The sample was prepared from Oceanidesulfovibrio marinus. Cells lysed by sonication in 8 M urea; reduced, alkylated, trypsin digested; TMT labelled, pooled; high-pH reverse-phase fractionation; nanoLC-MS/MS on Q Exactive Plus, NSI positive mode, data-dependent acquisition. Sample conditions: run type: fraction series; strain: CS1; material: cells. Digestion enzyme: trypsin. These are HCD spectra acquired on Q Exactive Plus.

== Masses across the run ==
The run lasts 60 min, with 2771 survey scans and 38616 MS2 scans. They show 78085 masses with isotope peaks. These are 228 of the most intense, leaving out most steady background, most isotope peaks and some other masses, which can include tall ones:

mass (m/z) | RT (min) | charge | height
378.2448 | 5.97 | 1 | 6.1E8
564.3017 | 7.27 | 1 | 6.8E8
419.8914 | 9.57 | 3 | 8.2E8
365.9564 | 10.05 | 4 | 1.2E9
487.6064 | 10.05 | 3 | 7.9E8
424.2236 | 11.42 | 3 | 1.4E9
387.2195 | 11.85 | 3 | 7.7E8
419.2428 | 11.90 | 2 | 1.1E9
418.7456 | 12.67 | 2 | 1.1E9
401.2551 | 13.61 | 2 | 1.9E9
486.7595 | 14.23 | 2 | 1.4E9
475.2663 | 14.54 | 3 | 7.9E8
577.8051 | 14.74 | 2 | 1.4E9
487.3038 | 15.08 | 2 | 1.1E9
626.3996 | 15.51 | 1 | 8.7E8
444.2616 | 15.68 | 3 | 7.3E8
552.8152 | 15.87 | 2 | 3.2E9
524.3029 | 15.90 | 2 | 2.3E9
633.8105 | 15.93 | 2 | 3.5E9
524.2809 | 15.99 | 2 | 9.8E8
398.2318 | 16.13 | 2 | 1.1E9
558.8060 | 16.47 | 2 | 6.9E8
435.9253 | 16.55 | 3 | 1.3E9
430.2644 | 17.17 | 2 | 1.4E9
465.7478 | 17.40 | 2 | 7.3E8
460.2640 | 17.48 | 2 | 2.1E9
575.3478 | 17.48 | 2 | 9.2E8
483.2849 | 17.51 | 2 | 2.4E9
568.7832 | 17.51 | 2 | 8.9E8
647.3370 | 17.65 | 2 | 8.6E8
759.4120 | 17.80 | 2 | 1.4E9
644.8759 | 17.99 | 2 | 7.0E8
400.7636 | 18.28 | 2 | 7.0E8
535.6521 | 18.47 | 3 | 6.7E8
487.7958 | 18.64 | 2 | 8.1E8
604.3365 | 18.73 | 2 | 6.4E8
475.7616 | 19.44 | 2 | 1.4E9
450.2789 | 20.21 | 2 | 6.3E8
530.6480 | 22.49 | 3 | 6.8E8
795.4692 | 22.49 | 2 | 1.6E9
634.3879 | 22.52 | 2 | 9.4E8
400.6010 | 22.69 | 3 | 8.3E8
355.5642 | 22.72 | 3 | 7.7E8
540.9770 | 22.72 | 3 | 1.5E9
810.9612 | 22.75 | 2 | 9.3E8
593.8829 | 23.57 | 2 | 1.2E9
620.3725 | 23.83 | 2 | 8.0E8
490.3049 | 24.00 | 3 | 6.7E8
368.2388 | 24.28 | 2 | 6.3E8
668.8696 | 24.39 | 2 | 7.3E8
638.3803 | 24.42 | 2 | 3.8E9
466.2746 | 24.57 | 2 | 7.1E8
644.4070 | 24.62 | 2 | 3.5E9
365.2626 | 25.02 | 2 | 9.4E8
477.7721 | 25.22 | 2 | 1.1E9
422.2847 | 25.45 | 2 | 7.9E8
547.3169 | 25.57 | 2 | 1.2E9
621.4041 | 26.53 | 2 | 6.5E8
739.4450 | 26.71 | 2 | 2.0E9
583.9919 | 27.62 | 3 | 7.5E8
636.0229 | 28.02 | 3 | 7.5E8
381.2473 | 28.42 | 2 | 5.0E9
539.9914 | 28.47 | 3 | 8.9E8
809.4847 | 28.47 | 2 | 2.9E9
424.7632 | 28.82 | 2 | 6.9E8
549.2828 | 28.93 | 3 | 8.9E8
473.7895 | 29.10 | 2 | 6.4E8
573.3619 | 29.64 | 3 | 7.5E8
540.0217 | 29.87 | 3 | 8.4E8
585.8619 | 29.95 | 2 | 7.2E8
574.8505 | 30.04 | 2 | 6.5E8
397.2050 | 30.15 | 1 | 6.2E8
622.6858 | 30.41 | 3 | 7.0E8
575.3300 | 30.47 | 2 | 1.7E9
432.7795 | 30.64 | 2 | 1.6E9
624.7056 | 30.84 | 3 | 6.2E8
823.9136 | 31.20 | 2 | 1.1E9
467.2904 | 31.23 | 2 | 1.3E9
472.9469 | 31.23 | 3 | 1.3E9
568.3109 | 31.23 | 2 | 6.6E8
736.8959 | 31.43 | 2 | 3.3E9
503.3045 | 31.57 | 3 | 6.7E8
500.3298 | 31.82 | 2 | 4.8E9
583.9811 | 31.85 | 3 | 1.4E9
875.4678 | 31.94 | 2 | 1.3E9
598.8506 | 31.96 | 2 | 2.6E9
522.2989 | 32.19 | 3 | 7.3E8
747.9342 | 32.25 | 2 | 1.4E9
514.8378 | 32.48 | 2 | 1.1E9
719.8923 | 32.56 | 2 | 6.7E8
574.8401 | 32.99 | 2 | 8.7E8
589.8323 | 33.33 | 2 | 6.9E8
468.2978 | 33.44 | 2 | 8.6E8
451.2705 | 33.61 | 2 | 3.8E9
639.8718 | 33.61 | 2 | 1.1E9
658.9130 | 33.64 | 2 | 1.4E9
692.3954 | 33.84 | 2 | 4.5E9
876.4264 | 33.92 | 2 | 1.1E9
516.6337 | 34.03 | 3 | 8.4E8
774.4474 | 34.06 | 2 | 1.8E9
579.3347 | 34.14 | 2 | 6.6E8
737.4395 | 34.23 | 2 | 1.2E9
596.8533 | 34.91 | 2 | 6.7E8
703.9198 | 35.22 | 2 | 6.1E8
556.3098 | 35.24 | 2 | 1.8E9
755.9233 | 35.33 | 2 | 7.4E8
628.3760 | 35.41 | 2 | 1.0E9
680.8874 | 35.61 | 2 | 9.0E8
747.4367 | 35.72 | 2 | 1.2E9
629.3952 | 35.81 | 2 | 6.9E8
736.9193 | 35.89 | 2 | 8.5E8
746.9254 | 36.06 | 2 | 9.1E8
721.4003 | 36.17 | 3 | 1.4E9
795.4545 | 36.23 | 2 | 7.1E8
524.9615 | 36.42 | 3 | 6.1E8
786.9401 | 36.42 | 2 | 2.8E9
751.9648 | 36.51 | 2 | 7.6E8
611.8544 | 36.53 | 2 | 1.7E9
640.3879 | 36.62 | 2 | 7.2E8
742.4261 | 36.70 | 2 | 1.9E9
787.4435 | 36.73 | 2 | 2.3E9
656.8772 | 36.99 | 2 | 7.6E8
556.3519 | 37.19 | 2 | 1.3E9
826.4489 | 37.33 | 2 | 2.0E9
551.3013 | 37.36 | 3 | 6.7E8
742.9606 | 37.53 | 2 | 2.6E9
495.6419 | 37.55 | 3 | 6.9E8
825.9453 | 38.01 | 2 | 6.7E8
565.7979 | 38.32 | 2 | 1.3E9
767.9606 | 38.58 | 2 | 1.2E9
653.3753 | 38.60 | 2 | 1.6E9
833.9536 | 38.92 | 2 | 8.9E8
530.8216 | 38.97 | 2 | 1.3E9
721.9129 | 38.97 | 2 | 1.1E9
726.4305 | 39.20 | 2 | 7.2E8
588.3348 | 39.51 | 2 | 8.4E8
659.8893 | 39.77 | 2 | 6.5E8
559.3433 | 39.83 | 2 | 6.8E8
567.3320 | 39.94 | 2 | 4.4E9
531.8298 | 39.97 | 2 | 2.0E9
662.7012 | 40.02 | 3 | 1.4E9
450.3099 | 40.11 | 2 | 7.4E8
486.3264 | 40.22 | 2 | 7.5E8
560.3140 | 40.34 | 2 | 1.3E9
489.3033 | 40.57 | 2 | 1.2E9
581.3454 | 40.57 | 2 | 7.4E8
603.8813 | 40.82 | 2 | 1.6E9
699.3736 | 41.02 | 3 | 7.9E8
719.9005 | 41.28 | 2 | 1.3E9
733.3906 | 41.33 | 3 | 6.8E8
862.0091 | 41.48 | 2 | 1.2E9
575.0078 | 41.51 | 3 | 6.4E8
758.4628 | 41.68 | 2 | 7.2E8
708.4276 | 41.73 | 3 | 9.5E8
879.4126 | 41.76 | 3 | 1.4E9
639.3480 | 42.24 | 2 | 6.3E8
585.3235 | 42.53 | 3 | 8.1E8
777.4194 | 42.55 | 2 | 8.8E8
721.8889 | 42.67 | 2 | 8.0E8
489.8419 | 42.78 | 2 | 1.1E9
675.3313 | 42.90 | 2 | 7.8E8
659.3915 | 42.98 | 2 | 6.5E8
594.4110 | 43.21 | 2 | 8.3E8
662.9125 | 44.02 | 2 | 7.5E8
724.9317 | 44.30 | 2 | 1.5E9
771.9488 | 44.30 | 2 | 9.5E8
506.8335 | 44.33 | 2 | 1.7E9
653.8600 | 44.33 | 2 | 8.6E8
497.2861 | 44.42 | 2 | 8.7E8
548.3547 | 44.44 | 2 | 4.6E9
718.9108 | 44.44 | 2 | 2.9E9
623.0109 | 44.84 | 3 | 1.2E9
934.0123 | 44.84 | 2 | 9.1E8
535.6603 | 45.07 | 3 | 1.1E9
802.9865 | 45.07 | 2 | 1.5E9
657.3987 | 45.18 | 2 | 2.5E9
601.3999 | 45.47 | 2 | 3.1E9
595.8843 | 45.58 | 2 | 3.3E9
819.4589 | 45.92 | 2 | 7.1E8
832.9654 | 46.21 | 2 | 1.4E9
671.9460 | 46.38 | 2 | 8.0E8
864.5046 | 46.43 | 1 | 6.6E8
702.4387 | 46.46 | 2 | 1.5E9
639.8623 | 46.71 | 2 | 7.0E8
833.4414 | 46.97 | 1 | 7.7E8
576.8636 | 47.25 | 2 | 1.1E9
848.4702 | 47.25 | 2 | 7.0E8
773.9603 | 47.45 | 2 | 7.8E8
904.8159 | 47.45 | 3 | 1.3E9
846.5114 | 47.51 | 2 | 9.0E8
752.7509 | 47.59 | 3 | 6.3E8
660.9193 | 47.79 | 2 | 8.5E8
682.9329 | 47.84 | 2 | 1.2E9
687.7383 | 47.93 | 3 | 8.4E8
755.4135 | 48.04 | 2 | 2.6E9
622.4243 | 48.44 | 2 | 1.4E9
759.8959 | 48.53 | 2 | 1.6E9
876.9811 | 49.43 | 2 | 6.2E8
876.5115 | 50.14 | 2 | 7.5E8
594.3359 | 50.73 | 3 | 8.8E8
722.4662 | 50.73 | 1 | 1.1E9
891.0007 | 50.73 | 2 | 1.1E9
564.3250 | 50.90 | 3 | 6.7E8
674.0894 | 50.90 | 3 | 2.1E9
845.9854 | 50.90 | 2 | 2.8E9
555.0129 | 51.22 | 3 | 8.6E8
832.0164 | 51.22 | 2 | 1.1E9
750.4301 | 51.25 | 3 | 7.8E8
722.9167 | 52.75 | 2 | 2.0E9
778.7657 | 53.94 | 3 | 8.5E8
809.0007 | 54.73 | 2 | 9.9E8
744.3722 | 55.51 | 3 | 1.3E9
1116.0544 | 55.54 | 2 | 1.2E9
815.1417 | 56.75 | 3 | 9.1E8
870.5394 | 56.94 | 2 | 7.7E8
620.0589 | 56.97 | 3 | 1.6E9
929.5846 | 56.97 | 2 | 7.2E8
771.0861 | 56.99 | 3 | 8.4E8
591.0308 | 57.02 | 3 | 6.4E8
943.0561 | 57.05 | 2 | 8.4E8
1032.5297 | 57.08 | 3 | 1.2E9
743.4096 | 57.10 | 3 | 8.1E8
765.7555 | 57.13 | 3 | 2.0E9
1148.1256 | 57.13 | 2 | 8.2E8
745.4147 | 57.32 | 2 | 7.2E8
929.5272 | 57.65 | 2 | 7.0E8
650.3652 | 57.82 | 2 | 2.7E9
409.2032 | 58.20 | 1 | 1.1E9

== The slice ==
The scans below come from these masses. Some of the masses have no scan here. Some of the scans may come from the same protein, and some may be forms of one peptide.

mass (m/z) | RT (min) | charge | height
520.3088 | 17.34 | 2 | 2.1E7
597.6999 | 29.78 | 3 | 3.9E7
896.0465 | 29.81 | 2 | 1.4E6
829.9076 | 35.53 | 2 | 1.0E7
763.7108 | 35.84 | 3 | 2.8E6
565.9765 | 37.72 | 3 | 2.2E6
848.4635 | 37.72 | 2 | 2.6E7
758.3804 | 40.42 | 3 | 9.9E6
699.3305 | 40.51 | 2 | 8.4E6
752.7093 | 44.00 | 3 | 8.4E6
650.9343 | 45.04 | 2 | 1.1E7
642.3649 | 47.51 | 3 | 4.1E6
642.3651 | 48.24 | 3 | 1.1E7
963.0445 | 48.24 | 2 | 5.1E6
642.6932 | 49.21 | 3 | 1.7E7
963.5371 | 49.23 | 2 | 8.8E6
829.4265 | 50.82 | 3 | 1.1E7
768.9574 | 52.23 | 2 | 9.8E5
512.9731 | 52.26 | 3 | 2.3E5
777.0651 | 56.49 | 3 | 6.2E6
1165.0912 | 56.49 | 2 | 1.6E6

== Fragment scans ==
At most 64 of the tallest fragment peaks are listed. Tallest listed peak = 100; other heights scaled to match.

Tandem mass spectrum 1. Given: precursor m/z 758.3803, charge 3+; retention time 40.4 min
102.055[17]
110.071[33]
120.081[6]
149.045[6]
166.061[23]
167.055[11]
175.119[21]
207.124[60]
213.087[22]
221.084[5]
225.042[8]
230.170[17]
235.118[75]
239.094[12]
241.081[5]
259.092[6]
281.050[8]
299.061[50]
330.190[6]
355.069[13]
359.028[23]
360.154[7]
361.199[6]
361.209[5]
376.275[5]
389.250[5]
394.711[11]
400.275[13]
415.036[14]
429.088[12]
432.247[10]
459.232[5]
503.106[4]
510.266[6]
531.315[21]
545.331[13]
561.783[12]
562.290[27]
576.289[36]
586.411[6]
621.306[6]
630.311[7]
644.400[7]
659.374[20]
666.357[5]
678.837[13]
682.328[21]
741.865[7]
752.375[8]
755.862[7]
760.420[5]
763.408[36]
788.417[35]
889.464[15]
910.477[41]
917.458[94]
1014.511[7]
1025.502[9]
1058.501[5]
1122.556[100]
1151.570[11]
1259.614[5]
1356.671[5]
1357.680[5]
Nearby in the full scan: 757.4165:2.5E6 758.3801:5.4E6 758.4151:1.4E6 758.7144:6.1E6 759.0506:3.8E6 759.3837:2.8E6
Best hit: (+229.16)-GIMQEEPHPDFPGVSTFR 0.99
Protein: Tripartite tricarboxylate transporter substrate binding protein (DQK91_02585, A0A6P1ZQS4)
Fragment ions:
mz,ion
1122.556,y10
917.458,b6
235.118,PH internal
207.124,PH-28 internal
910.477,y8
576.289,b8^2
763.408,y7
788.417,b5
110.071,imm(H)
213.087,PD internal
175.119,y1
682.328,b10^2
531.315,b3
659.374,b4
230.170,intact tag
102.055,imm(E)
889.464,a6
678.837,y12^2
400.275,b2
561.783,y10^2
1151.570,b8
1025.502,y9
752.375,p-18^3
360.154,PDF internal
1014.511,b7
755.862,b11^2
630.311,y11^2
621.306,y11-18^2
120.081,imm(F)
259.092,EE internal
510.266,y4
760.420,a5
241.081,EE-18 internal
666.357,y6
1357.680,y12 isotope
1356.671,y12
1259.614,y11

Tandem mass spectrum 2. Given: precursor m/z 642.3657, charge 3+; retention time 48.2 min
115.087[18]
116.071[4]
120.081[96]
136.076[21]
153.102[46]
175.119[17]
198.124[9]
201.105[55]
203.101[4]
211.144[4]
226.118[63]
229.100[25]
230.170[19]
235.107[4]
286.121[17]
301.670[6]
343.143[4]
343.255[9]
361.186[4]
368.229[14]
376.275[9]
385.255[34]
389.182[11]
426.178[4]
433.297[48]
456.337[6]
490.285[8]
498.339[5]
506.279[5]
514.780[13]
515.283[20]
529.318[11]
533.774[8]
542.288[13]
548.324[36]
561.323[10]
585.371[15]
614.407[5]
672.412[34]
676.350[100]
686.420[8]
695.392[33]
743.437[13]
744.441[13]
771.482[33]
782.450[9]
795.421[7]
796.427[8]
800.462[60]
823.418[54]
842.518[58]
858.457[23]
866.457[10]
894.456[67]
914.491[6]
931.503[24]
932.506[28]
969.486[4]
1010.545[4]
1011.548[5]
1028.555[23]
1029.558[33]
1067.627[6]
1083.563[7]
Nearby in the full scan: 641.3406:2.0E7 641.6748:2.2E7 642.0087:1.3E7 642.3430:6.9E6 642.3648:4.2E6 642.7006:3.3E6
Best hit: (+229.16)-LISEVAPQYFDGK(+229.16) 0.99
Protein: Tripartite tricarboxylate transporter substrate binding protein (DQK91_02585, A0A6P1ZQS4)
Fragment ions:
mz,ion
120.081,imm(F)
842.518,b6
433.297,y2
548.324,y3
672.412,b4
771.482,b5
695.392,y4
858.457,y5
136.076,imm(Y)
230.170,intact tag
542.288,y7^2
389.182,PQY internal
376.275,y1
343.255,b1
533.774,y7-17^2
1083.563,y7
1067.627,b8
456.337,b2
969.486,y6-17

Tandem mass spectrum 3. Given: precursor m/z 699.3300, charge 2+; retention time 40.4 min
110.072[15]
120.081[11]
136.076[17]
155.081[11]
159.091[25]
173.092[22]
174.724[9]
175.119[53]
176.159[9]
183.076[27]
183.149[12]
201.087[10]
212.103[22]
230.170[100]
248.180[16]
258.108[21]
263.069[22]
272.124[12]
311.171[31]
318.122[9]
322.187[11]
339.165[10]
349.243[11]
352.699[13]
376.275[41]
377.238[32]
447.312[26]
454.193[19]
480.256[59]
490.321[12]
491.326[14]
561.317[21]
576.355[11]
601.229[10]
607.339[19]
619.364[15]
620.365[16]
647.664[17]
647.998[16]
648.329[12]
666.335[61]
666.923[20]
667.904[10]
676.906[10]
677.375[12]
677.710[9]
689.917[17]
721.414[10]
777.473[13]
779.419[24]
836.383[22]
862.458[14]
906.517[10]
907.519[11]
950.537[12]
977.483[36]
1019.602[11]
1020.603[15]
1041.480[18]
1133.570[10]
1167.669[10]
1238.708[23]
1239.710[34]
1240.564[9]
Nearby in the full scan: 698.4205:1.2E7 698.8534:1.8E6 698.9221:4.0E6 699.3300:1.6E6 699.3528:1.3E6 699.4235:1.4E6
Best hit: EAGVDM(+15.99)LWGTFR 0.99
Protein: Tripartite tricarboxylate transporter substrate binding protein (DQK91_02585, A0A6P1ZQS4)
Fragment ions:
mz,ion
666.335,y5
480.256,y4
175.119,y1
977.483,y8-64
183.076,b2-18
159.091,imm(W)
779.419,y6
173.092,a2
258.108,b3
454.193,b5-18
1041.480,y8
862.458,y7-64
648.329,y5-18
272.124,GVD internal
322.187,y2
120.081,imm(F)
1133.570,y10-64
201.087,b2
601.229,b6-18
339.165,b4-18

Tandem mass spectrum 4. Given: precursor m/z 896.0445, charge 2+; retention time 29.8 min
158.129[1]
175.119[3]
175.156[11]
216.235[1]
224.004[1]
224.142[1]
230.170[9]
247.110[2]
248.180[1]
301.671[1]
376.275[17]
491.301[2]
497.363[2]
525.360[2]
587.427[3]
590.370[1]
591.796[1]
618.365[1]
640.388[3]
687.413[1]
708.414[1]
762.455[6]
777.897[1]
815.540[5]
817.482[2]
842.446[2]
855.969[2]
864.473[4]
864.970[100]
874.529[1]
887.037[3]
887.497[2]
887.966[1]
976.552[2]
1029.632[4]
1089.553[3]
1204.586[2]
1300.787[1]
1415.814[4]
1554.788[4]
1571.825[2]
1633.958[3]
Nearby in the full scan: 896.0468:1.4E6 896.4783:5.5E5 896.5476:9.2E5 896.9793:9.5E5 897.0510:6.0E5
Best hit: (+229.16)-K(+229.16)LDVDTAVDK(+229.16) 0.99
Protein: Uncharacterized protein (DQK91_00575, A0A6P1ZKZ0)
Fragment ions:
mz,ion
376.275,y1
230.170,intact tag
762.455,y5
815.540,b3
1415.814,b9
1029.632,b5
887.037,p-18^2
587.427,b1
491.301,y2
976.552,y7
1300.787,b8
590.370,y3
708.414,b9^2

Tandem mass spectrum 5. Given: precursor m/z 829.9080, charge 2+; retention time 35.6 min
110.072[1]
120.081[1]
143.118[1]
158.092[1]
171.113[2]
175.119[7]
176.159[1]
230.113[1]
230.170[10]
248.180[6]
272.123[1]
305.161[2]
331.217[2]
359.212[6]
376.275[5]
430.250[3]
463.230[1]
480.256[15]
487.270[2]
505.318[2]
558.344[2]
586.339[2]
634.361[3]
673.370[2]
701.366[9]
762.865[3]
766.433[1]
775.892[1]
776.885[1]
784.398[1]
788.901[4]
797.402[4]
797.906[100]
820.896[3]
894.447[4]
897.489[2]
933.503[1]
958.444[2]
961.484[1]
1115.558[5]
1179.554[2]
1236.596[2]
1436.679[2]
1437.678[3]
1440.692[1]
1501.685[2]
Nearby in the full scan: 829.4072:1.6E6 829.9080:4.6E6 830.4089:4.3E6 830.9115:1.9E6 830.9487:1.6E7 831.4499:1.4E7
Best hit: (+229.16)-EAGVDM(+15.99)LW(+31.99)GTFR 0.90
Protein: Tripartite tricarboxylate transporter substrate binding protein (DQK91_02585, A0A6P1ZQS4)
Fragment ions:
mz,ion
797.906,p-64^2
480.256,y4
230.170,intact tag
701.366,b5
175.119,y1
359.212,b1
1115.558,b8-64
894.447,y7-64
430.250,b2
820.896,p-18^2
331.217,a1
958.444,y7
586.339,b4
558.344,a4
1179.554,b8
1236.596,y11-64
673.370,a5
897.489,b7-64
305.161,y2-17
487.270,b3
120.081,imm(F)
463.230,y4-17
272.123,GVD internal
784.398,b6-64
961.484,b7
158.092,y1-17

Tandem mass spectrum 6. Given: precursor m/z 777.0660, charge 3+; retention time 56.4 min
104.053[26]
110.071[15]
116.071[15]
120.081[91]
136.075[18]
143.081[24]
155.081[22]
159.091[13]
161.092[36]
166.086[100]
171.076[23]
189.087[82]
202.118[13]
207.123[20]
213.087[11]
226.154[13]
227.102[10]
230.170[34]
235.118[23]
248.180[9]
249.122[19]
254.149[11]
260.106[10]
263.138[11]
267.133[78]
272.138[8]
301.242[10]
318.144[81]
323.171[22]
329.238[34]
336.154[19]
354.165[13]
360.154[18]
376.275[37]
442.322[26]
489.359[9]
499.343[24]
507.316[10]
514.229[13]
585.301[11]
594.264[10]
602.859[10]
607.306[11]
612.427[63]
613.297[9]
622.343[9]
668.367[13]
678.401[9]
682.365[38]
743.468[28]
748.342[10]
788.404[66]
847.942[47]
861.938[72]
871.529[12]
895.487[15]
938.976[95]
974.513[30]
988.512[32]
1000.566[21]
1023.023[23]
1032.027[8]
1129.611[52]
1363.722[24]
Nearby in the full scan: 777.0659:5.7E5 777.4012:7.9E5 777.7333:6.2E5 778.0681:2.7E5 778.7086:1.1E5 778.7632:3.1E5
Best hit: (+229.16)-VLGIMQEEPHPDFPGVSTF 0.99
Protein: Tripartite tricarboxylate transporter substrate binding protein (DQK91_02585, A0A6P1ZQS4)
Fragment ions:
mz,ion
166.086,y1
938.976,b15^2
120.081,imm(F)
189.087,ST internal
267.133,y2
861.938,b13^2
788.404,b12^2
612.427,b4
1129.611,b8
682.365,b10^2
161.092,ST-28 internal
329.238,b1
230.170,intact tag
988.512,b16^2
743.468,b5
104.053,imm(M)
442.322,b2
499.343,b3
1363.722,b10
171.076,ST-18 internal
1023.023,b17-18^2
235.118,PH internal
155.081,PG internal
1000.566,b7
207.123,PH-28 internal
336.154,y3-18
249.122,y2-18
360.154,PDF internal
110.071,imm(H)
514.229,PDFPG internal
354.165,y3
871.529,b6
213.087,PD internal
607.306,y6
254.149,PGV internal
301.242,a1
594.264,PHPDF internal
227.102,EP internal
260.106,MQ internal
613.297,PDFPGV internal
1032.027,b17^2

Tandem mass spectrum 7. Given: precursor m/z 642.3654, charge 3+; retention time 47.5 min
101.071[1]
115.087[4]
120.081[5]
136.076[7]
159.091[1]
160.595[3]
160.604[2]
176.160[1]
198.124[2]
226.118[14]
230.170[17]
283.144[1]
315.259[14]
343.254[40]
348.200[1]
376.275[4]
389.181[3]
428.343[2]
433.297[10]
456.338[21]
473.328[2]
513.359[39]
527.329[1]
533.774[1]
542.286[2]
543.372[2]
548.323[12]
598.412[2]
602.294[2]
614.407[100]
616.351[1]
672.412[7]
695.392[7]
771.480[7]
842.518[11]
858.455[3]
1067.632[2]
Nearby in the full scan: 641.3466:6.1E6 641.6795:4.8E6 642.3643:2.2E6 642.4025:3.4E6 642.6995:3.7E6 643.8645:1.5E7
The same precursor as scan 2. Recurring here: scan 2's b6, b8, y1, y2, y3, y4, y5 and y7^2.
Best hit: (+229.16)-LISEVAPQYFDGK(+229.16) 0.99
Protein: Tripartite tricarboxylate transporter substrate binding protein (DQK91_02585, A0A6P1ZQS4)
Fragment ions:
mz,ion
343.254,b1
456.338,b2
230.170,intact tag
315.259,a1
226.118,PQ internal
548.323,y3
842.518,b6
433.297,y2
771.480,b5
695.392,y4
672.412,b4
136.076,imm(Y)
120.081,imm(F)
376.275,y1
858.455,y5
389.181,PQY internal
542.286,y7^2
428.343,a2
198.124,PQ-28 internal
543.372,b3
1067.632,b8
533.774,y7-17^2
348.200,y4^2
101.071,imm(Q)

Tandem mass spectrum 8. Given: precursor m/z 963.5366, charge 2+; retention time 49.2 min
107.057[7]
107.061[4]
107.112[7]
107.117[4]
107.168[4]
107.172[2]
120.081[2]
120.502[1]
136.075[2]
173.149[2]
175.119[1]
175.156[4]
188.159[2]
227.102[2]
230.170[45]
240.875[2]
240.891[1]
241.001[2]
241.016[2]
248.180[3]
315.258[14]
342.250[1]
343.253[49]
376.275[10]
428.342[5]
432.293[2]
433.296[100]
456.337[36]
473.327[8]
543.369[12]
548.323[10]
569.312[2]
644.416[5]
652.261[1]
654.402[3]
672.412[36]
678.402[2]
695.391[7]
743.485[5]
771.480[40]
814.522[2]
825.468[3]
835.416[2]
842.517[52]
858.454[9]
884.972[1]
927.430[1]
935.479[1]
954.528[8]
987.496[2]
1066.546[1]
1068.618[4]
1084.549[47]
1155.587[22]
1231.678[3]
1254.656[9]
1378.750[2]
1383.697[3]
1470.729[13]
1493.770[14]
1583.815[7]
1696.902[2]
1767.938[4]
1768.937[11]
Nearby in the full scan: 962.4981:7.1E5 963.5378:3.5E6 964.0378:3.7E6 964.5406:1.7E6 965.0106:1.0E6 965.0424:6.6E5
Relative to scan 2, the neutral mass is about 0.98 Da heavier. Recurring here: that scan's b4, b5, b6, y1, y2, y3, y4 and y5. Shifted by that mass: scan 2's b8 to 1068.618, y7 to 1084.549.
Best hit: (+229.16)-LISEVAPQ(+0.98)YFDGK(+229.16) 0.99
Protein: Tripartite tricarboxylate transporter substrate binding protein (DQK91_02585, A0A6P1ZQS4)
Fragment ions:
mz,ion
433.296,y2
842.517,b6
343.253,b1
1084.549,y7
230.170,intact tag
771.480,b5
672.412,b4
456.337,b2
1155.587,y8
315.258,a1
1493.770,b11
1470.729,y11
543.369,b3
548.323,y3
376.275,y1
1254.656,y9
858.454,y5
954.528,p-18^2
1583.815,y12
695.391,y4
428.342,a2
644.416,a4
743.485,a5
1068.618,b8
654.402,b4-18
1383.697,y10
1231.678,b9
136.075,imm(Y)
987.496,y6
120.081,imm(F)
227.102,PQ(+0.98) internal
814.522,a6
1378.750,b10
652.261,PQ(+0.98)YFD internal
1066.546,y7-18

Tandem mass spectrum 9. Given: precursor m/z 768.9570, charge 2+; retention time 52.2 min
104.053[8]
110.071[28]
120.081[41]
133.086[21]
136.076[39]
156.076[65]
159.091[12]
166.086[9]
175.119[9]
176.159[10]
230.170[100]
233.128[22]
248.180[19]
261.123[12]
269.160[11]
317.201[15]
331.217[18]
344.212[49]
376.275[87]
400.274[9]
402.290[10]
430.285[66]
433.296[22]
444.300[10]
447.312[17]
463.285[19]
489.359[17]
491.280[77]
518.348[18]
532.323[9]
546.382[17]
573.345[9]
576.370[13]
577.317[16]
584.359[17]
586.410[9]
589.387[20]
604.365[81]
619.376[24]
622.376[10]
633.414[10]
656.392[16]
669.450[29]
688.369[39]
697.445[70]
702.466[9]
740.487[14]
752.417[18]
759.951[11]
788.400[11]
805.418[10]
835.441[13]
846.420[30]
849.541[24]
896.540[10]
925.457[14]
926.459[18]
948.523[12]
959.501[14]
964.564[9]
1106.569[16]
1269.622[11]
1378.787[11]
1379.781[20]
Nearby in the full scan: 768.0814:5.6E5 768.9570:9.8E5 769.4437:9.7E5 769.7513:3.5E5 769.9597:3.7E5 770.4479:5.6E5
Best hit: (+229.16)-TLEDFLAAAK(+229.16) 0.99
Protein: Tripartite tricarboxylate transporter substrate binding protein (DQK91_02585, A0A6P1ZQS4)
Fragment ions:
mz,ion
230.170,intact tag
376.275,y1
430.285,y2-17
120.081,imm(F)
688.369,b4
849.541,y6
589.387,y4
518.348,y3
331.217,b1
447.312,y2
835.441,b5
948.523,b6
759.951,p-18^2
444.300,b2
702.466,y5
573.345,b3
964.564,y7

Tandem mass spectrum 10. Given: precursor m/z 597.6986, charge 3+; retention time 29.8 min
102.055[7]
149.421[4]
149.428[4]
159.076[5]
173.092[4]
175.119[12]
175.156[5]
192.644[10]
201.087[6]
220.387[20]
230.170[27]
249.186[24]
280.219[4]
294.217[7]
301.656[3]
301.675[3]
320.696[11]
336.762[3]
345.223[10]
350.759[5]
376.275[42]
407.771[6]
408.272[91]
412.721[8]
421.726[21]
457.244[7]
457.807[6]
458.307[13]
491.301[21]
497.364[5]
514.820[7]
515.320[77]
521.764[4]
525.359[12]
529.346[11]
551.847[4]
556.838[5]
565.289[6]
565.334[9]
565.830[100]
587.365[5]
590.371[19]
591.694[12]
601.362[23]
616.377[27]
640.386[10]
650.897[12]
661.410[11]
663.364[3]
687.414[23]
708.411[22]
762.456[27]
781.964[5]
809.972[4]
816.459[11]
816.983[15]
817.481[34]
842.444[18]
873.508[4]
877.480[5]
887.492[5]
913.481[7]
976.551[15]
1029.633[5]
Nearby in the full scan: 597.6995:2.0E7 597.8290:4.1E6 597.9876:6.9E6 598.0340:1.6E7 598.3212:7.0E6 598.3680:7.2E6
The same neutral mass as scan 4, at another charge and at about the same time. Recurring here: scan 4's b5, b9^2, y1, y2, y3, y5 and y7.
Best hit: (+229.16)-K(+229.16)LDVDTAVDK(+229.16) 0.99
Protein: Uncharacterized protein (DQK91_00575, A0A6P1ZKZ0)
Fragment ions:
mz,ion
408.272,b3^2
515.320,b5^2
376.275,y1
762.456,y5
230.170,intact tag
601.362,b7^2
708.411,b9^2
491.301,y2
590.371,y3
976.551,y7
591.694,p-18^3
650.897,b8^2
661.410,y4
294.217,b1^2
457.807,b4^2
877.480,y6
556.838,b6-18^2
350.759,b2^2
1029.633,b5
173.092,TA internal

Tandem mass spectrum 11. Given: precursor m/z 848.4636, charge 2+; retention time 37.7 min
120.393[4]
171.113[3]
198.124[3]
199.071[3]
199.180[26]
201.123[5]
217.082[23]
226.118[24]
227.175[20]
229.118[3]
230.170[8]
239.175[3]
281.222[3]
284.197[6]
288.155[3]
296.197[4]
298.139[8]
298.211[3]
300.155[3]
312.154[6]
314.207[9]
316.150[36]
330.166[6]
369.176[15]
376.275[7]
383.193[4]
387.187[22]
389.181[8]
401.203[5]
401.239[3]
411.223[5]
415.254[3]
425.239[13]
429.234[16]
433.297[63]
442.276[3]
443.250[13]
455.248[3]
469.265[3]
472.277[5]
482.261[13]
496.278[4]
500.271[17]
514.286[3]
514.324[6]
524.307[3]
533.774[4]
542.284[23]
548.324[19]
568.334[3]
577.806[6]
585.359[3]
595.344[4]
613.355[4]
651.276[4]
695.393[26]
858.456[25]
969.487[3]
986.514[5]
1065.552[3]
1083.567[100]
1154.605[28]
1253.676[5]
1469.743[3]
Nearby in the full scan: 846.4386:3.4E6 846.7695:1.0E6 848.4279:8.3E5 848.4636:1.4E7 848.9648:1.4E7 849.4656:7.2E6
Against scan 7, the neutral mass is about 229.16 Da lighter. The peaks in common include that scan's y1, y2, y3, y4, y5 and y7^2. Moved by the same mass: that scan's b2 to 227.175, b3 to 314.207, b4 to 443.250, b6 to 613.355.
Best hit: LISEVAPQYFDGK(+229.16) 0.99
Protein: Tripartite tricarboxylate transporter substrate binding protein (DQK91_02585, A0A6P1ZQS4)
Fragment ions:
mz,ion
1083.567,y7
433.297,y2
316.150,SEV internal
1154.605,y8
695.393,y4
199.180,a2
858.456,y5
226.118,PQ internal
542.284,y7^2
217.082,SE internal
387.187,SEVA internal
227.175,b2
548.324,y3
429.234,ISEV internal
425.239,b4-18
443.250,b4
314.207,b3
230.170,intact tag
298.139,SEV-18 internal
389.181,PQY internal
376.275,y1
330.166,ISE internal
312.154,ISE-18 internal
577.806,y8^2
1253.676,y9
201.123,IS internal
986.514,y6
613.355,b6
296.197,b3-18
595.344,b6-18
651.276,PQYFD internal
533.774,y7-17^2
415.254,a4
524.307,b5-18
198.124,PQ-28 internal
969.487,y6-17
229.118,EV internal
1469.743,y11
1065.552,y7-18
300.155,EVA internal
171.113,VA internal
199.071,SE-18 internal
585.359,a6

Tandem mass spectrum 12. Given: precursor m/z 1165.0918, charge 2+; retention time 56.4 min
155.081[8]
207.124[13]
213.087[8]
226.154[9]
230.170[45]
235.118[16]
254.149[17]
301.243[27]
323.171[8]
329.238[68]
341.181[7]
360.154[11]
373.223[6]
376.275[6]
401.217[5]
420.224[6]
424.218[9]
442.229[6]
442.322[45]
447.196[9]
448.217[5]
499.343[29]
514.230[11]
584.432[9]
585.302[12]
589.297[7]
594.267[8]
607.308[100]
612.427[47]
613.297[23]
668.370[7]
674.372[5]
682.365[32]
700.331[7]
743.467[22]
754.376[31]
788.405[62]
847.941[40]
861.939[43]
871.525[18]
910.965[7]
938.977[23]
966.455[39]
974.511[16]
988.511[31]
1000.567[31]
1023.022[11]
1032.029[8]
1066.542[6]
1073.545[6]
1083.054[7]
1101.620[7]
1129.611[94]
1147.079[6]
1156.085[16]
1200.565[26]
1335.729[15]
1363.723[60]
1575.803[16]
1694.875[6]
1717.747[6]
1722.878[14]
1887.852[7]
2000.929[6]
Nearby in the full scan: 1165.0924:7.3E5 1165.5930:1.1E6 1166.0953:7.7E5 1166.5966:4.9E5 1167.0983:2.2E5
Same neutral mass as scan 6, at another charge and at about the same time. Recurring here: that scan's b10, b10^2, b12^2, b13^2, b15^2, b16^2, b17^2 and y6.
Best hit: (+229.16)-VLGIMQEEPHPDFPGVSTF 0.99
Protein: Tripartite tricarboxylate transporter substrate binding protein (DQK91_02585, A0A6P1ZQS4)
Fragment ions:
mz,ion
607.308,y6
1129.611,b8
329.238,b1
788.405,b12^2
1363.723,b10
612.427,b4
230.170,intact tag
442.322,b2
861.939,b13^2
966.455,y9
682.365,b10^2
754.376,y7
1000.567,b7
988.511,b16^2
499.343,b3
301.243,a1
1200.565,y11
938.977,b15^2
613.297,PDFPGV internal
743.467,b5
871.525,b6
254.149,PGV internal
1575.803,b12
235.118,PH internal
1156.085,p-18^2
1335.729,a10
1722.878,b13
207.124,PH-28 internal
1023.022,b17-18^2
360.154,PDF internal
514.230,PDFPG internal
584.432,a4
447.196,PHPD internal
1032.029,b17^2
594.267,PHPDF internal
213.087,PD internal
155.081,PG internal
1101.620,a8
341.181,PGVS internal
589.297,y6-18
1887.852,y17
1717.747,y15
1694.875,a13
2000.929,y18
1073.545,b18-18^2
442.229,PGVST internal
401.217,FPGV internal

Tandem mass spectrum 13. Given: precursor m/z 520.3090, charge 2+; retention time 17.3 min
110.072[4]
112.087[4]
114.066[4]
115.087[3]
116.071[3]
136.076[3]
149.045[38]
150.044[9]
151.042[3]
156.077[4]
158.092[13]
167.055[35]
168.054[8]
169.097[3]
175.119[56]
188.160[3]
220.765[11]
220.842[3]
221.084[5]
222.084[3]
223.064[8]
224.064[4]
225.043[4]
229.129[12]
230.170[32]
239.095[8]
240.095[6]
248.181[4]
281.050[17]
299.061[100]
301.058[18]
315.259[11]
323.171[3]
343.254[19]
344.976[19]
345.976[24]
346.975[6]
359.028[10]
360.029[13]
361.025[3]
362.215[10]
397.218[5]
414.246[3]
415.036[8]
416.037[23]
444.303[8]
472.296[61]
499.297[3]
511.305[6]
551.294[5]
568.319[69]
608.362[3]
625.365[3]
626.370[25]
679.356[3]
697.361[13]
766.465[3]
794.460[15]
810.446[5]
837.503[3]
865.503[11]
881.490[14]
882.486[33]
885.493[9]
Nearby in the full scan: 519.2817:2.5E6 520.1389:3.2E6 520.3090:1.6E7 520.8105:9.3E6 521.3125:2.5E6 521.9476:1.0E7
Best hit: (+229.16)-LEPGPAAR 0.99
Protein: Spermidine synthase (DQK91_17790, A0A6P1ZE92)
Fragment ions:
mz,ion
568.319,y6
472.296,b2
175.119,y1
230.170,intact tag
626.370,b4
343.254,b1
794.460,b6
158.092,y1-17
697.361,y7
229.129,y2-17
865.503,b7
315.259,a1
444.303,a2
511.305,p-18^2
551.294,y6-17
397.218,y4-17
112.087,imm(R-17)
679.356,y7-18
414.246,y4
323.171,PGPA internal
837.503,a7
608.362,b4-18
766.465,a6

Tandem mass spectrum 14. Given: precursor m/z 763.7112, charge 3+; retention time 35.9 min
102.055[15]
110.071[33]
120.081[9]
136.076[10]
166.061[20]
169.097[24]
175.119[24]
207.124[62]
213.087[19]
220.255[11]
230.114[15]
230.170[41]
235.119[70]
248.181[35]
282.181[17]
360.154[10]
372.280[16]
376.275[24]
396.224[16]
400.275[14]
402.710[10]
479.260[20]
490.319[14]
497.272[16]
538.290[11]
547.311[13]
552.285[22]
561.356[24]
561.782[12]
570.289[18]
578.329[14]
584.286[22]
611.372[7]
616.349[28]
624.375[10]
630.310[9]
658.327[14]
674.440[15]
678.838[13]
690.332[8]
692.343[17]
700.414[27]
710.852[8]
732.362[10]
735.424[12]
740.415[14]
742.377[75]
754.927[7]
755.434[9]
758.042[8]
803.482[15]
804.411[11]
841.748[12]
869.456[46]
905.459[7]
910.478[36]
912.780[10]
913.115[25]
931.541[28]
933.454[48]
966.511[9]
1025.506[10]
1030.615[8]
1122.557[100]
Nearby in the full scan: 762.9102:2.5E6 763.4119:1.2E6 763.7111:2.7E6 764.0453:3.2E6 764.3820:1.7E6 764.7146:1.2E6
Relative to scan 1, this peptide measures about 15.99 Da heavier. Recurring here: scan 1's b2, y1, y8, y9, y10, y10^2, y11^2 and y12^2. Shifted by that mass, divided by the ion's charge: that scan's b3 to 547.311, b5 to 804.411, b6 to 933.454, b8^2 to 584.286, b10^2 to 690.332.
Best hit: (+229.16)-GIM(+15.99)QEEPHPDFPGVSTFR 0.99
Protein: Tripartite tricarboxylate transporter substrate binding protein (DQK91_02585, A0A6P1ZQS4)
Fragment ions:
mz,ion
1122.557,y10
742.377,p-64^3
933.454,b6
869.456,b6-64
230.170,intact tag
910.478,y8
110.071,imm(H)
175.119,y1
584.286,b8^2
372.280,a2
102.055,imm(E)
740.415,b5-64
400.275,b2
678.838,y12^2
547.311,b3
561.782,y10^2
804.411,b5
1025.506,y9
360.154,PDF internal
630.310,y11^2
966.511,b7-64
120.081,imm(F)
690.332,b10^2
758.042,p-17^3
905.459,a6
611.372,b4-64

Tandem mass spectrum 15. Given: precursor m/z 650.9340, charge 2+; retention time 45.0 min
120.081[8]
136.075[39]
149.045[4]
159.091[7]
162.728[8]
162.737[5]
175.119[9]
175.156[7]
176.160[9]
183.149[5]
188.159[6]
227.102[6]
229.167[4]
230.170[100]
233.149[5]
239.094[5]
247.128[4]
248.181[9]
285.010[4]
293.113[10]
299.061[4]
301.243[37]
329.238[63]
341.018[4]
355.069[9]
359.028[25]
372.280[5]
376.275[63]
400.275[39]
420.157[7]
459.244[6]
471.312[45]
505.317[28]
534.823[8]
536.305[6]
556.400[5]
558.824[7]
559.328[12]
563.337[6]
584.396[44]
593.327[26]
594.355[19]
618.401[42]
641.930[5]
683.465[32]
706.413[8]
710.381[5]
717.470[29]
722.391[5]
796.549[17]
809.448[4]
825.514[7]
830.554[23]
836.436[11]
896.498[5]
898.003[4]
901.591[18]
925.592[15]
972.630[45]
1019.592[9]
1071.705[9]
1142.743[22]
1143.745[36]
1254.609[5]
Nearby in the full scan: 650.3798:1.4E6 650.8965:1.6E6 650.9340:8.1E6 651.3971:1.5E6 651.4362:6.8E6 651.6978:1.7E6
Best hit: (+229.16)-VAALVLEK(+229.16) 0.99
Protein: Tripartite tricarboxylate transporter substrate binding protein (DQK91_02585, A0A6P1ZQS4)
Fragment ions:
mz,ion
230.170,intact tag
329.238,b1
376.275,y1
471.312,b3
972.630,y7
584.396,b4
618.401,y3
400.275,b2
301.243,a1
683.465,b5
717.470,y4
505.317,y2
830.554,y5
901.591,y6
796.549,b6
925.592,b7
372.280,a2
641.930,p-18^2
556.400,a4

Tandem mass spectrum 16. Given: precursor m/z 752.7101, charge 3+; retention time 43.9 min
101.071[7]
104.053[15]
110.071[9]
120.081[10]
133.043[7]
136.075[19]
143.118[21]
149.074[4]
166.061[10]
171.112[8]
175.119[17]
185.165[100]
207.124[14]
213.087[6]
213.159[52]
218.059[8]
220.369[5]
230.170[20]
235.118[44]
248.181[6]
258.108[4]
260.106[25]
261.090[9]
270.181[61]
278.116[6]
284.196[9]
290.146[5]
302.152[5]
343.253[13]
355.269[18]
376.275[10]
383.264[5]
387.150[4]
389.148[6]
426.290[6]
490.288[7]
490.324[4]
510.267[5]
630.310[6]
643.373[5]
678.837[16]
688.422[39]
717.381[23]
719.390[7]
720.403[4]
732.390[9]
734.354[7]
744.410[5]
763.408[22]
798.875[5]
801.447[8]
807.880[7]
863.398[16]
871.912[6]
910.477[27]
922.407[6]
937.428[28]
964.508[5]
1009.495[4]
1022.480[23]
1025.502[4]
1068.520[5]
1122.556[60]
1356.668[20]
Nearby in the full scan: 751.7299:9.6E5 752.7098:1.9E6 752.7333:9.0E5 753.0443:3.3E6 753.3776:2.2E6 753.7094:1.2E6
Against scan 1, this peptide measures about 17.01 Da lighter. Shared peaks include scan 1's y4, y7, y8, y9, y10, y11^2, y12 and y12^2. Shifted by that mass: that scan's b2 to 383.264 (b4 here).
Best hit: VLGIMQEEPHPDFPGVSTFR 0.99
Protein: Tripartite tricarboxylate transporter substrate binding protein (DQK91_02585, A0A6P1ZQS4)
Fragment ions:
mz,ion
185.165,a2
270.181,b3
1122.556,y10
213.159,b2
235.118,PH internal
937.428,y16^2
910.477,y8
260.106,MQ internal
1022.480,y18^2
763.408,y7
143.118,LG-28 internal
1356.668,y12
355.269,a4
175.119,y1
678.837,y12^2
863.398,y15-17^2
104.053,imm(M)
207.124,PH-28 internal
120.081,imm(F)
110.071,imm(H)
284.196,LGI internal
171.112,LG internal
734.354,y13-18^2
101.071,imm(Q)
807.880,y14^2
213.087,PD internal
871.912,y15^2
389.148,MQE internal
630.310,y11^2
510.267,y4
302.152,GIM internal
798.875,y14-18^2
383.264,b4
387.150,QEE internal
1025.502,y9
258.108,QE internal

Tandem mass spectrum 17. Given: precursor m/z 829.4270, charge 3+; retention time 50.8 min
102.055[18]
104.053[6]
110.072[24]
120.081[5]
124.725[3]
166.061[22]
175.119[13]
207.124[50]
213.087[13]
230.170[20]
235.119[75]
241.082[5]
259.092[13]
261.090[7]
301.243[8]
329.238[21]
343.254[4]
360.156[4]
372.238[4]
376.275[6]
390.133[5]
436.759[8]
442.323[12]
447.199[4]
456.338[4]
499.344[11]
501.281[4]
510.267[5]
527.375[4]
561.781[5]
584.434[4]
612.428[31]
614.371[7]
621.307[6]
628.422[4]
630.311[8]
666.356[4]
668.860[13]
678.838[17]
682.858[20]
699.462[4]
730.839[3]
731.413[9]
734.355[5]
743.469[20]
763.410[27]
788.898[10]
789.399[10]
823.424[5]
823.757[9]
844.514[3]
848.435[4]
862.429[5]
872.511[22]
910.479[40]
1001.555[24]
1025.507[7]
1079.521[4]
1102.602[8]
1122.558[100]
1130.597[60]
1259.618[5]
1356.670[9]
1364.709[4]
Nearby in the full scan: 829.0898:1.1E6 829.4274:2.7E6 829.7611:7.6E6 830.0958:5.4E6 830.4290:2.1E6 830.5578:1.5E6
Relative to scan 16, the neutral mass is about 230.15 Da heavier. Recurring here: scan 16's y4, y7, y8, y9, y10, y11^2, y12 and y12^2.
Best hit: (+229.16)-VLGIMQ(+0.98)EEPHPDFPGVSTFR 0.99
Protein: Tripartite tricarboxylate transporter substrate binding protein (DQK91_02585, A0A6P1ZQS4)
Fragment ions:
mz,ion
1122.558,y10
235.119,PH internal
1130.597,b8
207.124,PH-28 internal
910.479,y8
612.428,b4
763.410,y7
1001.555,b7
110.072,imm(H)
872.511,b6
329.238,b1
743.469,b5
682.858,b10^2
230.170,intact tag
102.055,imm(E)
678.838,y12^2
259.092,Q(+0.98)E internal
175.119,y1
213.087,PD internal
442.323,b2
499.344,b3
789.399,b12^2 isotope
788.898,b12^2
823.757,p-17^3
1356.670,y12
630.311,y11^2
301.243,a1
1102.602,a8
1025.507,y9
261.090,MQ(+0.98) internal
104.053,imm(M)
621.307,y11-18^2
1259.618,y11
823.424,p-18^3
120.081,imm(F)
241.082,Q(+0.98)E-18 internal
510.267,y4
561.781,y10^2
734.355,y13-18^2
862.429,b13^2
390.133,MQ(+0.98)E internal
360.156,PDF internal
1364.709,b10
1079.521,y19^2
447.199,PHPD internal
584.434,a4
666.356,y6
844.514,a6

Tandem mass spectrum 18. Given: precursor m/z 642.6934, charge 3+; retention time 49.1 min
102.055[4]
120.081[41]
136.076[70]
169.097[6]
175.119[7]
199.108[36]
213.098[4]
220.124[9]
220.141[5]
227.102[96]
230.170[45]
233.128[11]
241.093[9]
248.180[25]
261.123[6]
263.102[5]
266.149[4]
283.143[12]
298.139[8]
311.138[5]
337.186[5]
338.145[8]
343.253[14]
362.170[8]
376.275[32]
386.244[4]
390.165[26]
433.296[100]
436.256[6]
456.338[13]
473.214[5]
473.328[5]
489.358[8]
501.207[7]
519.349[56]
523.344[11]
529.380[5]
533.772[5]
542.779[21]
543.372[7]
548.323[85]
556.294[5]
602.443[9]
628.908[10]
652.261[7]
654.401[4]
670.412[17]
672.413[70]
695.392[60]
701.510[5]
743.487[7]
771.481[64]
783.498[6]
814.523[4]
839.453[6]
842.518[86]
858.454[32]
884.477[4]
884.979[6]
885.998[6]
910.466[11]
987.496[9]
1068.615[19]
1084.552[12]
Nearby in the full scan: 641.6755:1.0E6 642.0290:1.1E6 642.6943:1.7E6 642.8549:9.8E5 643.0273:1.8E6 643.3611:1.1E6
The same neutral mass as scan 8, at another charge and at about the same time. Recurring here: scan 8's b8, y1, y2, y3, y4, y5, y6 and y7.
Best hit: (+229.16)-LISEVAPQ(+0.98)YFDGK(+229.16) 0.99
Protein: Tripartite tricarboxylate transporter substrate binding protein (DQK91_02585, A0A6P1ZQS4)
Fragment ions:
mz,ion
433.296,y2
227.102,PQ(+0.98) internal
842.518,b6
548.323,y3
672.413,b4
136.076,imm(Y)
771.481,b5
695.392,y4
230.170,intact tag
120.081,imm(F)
199.108,PQ(+0.98)-28 internal
858.454,y5
376.275,y1
390.165,PQ(+0.98)Y internal
542.779,y7^2
1068.615,b8
343.253,b1
456.338,b2
283.143,YF-28 internal
1084.552,y7
987.496,y6
298.139,APQ(+0.98) internal
543.372,b3
743.487,a5
652.261,PQ(+0.98)YFD internal
169.097,AP internal
533.772,y7-18^2
311.138,YF internal
263.102,FD internal
266.149,y3-17^2
814.523,a6
654.401,b4-18
102.055,imm(E)

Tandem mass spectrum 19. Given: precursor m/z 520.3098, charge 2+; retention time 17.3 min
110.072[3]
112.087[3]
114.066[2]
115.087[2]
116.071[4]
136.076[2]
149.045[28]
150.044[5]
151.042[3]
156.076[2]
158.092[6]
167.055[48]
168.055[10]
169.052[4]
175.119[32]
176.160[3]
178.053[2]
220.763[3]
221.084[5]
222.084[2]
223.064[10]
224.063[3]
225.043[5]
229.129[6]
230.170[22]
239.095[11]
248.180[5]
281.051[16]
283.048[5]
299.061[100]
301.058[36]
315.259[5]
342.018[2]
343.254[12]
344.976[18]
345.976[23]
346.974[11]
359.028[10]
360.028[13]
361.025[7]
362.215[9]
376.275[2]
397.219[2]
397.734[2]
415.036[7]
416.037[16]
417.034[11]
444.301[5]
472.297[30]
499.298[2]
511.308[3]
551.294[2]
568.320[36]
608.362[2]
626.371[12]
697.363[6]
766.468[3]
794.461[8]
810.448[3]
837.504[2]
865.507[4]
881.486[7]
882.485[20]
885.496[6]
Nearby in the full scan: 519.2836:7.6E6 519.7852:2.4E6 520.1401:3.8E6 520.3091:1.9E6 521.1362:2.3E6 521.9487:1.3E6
The same precursor as scan 13 and at about the same time. Shared peaks include that scan's b1, b2, b4, b6, y1, y6 and y7.
Best hit: (+229.16)-LEPGPAAR 0.99
Protein: Spermidine synthase (DQK91_17790, A0A6P1ZE92)
Fragment ions:
mz,ion
568.320,y6
175.119,y1
472.297,b2
230.170,intact tag
343.254,b1
626.371,b4
794.461,b6
158.092,y1-17
229.129,y2-17
697.363,y7
315.259,a1
444.301,a2
511.308,p-18^2
112.087,imm(R-17)
766.468,a6
551.294,y6-17
397.219,y4-17
608.362,b4-18

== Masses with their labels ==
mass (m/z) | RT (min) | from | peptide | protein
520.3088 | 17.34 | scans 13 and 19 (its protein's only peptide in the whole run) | (+229.16)-LEPGPAAR | Spermidine synthase (A0A6P1ZE92) (rests on one peptide)
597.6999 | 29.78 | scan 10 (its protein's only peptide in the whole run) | (+229.16)-K(+229.16)LDVDTAVDK(+229.16) | Uncharacterized protein (A0A6P1ZKZ0) (rests on one peptide)
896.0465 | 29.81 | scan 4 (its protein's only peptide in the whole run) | (+229.16)-K(+229.16)LDVDTAVDK(+229.16) | Uncharacterized protein (A0A6P1ZKZ0) (rests on one peptide)
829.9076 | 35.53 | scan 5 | (+229.16)-EAGVDM(+15.99)LW(+31.99)GTFR | Tripartite tricarboxylate transporter substrate binding protein (A0A6P1ZQS4)
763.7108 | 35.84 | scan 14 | (+229.16)-GIM(+15.99)QEEPHPDFPGVSTFR | Tripartite tricarboxylate transporter substrate binding protein (A0A6P1ZQS4)
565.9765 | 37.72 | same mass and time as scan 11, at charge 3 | LISEVAPQYFDGK(+229.16) | Tripartite tricarboxylate transporter substrate binding protein (A0A6P1ZQS4)
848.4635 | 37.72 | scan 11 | LISEVAPQYFDGK(+229.16) | Tripartite tricarboxylate transporter substrate binding protein (A0A6P1ZQS4)
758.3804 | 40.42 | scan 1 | (+229.16)-GIMQEEPHPDFPGVSTFR | Tripartite tricarboxylate transporter substrate binding protein (A0A6P1ZQS4)
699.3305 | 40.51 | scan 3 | EAGVDM(+15.99)LWGTFR | Tripartite tricarboxylate transporter substrate binding protein (A0A6P1ZQS4)
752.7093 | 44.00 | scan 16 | VLGIMQEEPHPDFPGVSTFR | Tripartite tricarboxylate transporter substrate binding protein (A0A6P1ZQS4)
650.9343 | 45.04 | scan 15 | (+229.16)-VAALVLEK(+229.16) | Tripartite tricarboxylate transporter substrate binding protein (A0A6P1ZQS4)
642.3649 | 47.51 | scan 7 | (+229.16)-LISEVAPQYFDGK(+229.16) | Tripartite tricarboxylate transporter substrate binding protein (A0A6P1ZQS4)
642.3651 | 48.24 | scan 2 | (+229.16)-LISEVAPQYFDGK(+229.16) | Tripartite tricarboxylate transporter substrate binding protein (A0A6P1ZQS4)
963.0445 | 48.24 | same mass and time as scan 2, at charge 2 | (+229.16)-LISEVAPQYFDGK(+229.16) | Tripartite tricarboxylate transporter substrate binding protein (A0A6P1ZQS4)
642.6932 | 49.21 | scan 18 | (+229.16)-LISEVAPQ(+0.98)YFDGK(+229.16) | Tripartite tricarboxylate transporter substrate binding protein (A0A6P1ZQS4)
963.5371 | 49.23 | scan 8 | (+229.16)-LISEVAPQ(+0.98)YFDGK(+229.16) | Tripartite tricarboxylate transporter substrate binding protein (A0A6P1ZQS4)
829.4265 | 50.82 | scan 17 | (+229.16)-VLGIMQ(+0.98)EEPHPDFPGVSTFR | Tripartite tricarboxylate transporter substrate binding protein (A0A6P1ZQS4)
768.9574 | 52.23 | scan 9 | (+229.16)-TLEDFLAAAK(+229.16) | Tripartite tricarboxylate transporter substrate binding protein (A0A6P1ZQS4)
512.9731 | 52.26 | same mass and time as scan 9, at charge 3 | (+229.16)-TLEDFLAAAK(+229.16) | Tripartite tricarboxylate transporter substrate binding protein (A0A6P1ZQS4)
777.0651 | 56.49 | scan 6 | (+229.16)-VLGIMQEEPHPDFPGVSTF | Tripartite tricarboxylate transporter substrate binding protein (A0A6P1ZQS4)
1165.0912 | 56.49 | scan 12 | (+229.16)-VLGIMQEEPHPDFPGVSTF | Tripartite tricarboxylate transporter substrate binding protein (A0A6P1ZQS4)

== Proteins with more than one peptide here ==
- Scans 1, 2, 3, 5, 6, 7, 8, 9, 11, 12, 14, 15, 16, 17 and 18: 7 peptides of Tripartite tricarboxylate transporter substrate binding protein (DQK91_02585, A0A6P1ZQS4). These scans cover residues 50-62, 137-146, 163-170 and 217-248 of its 316 residues.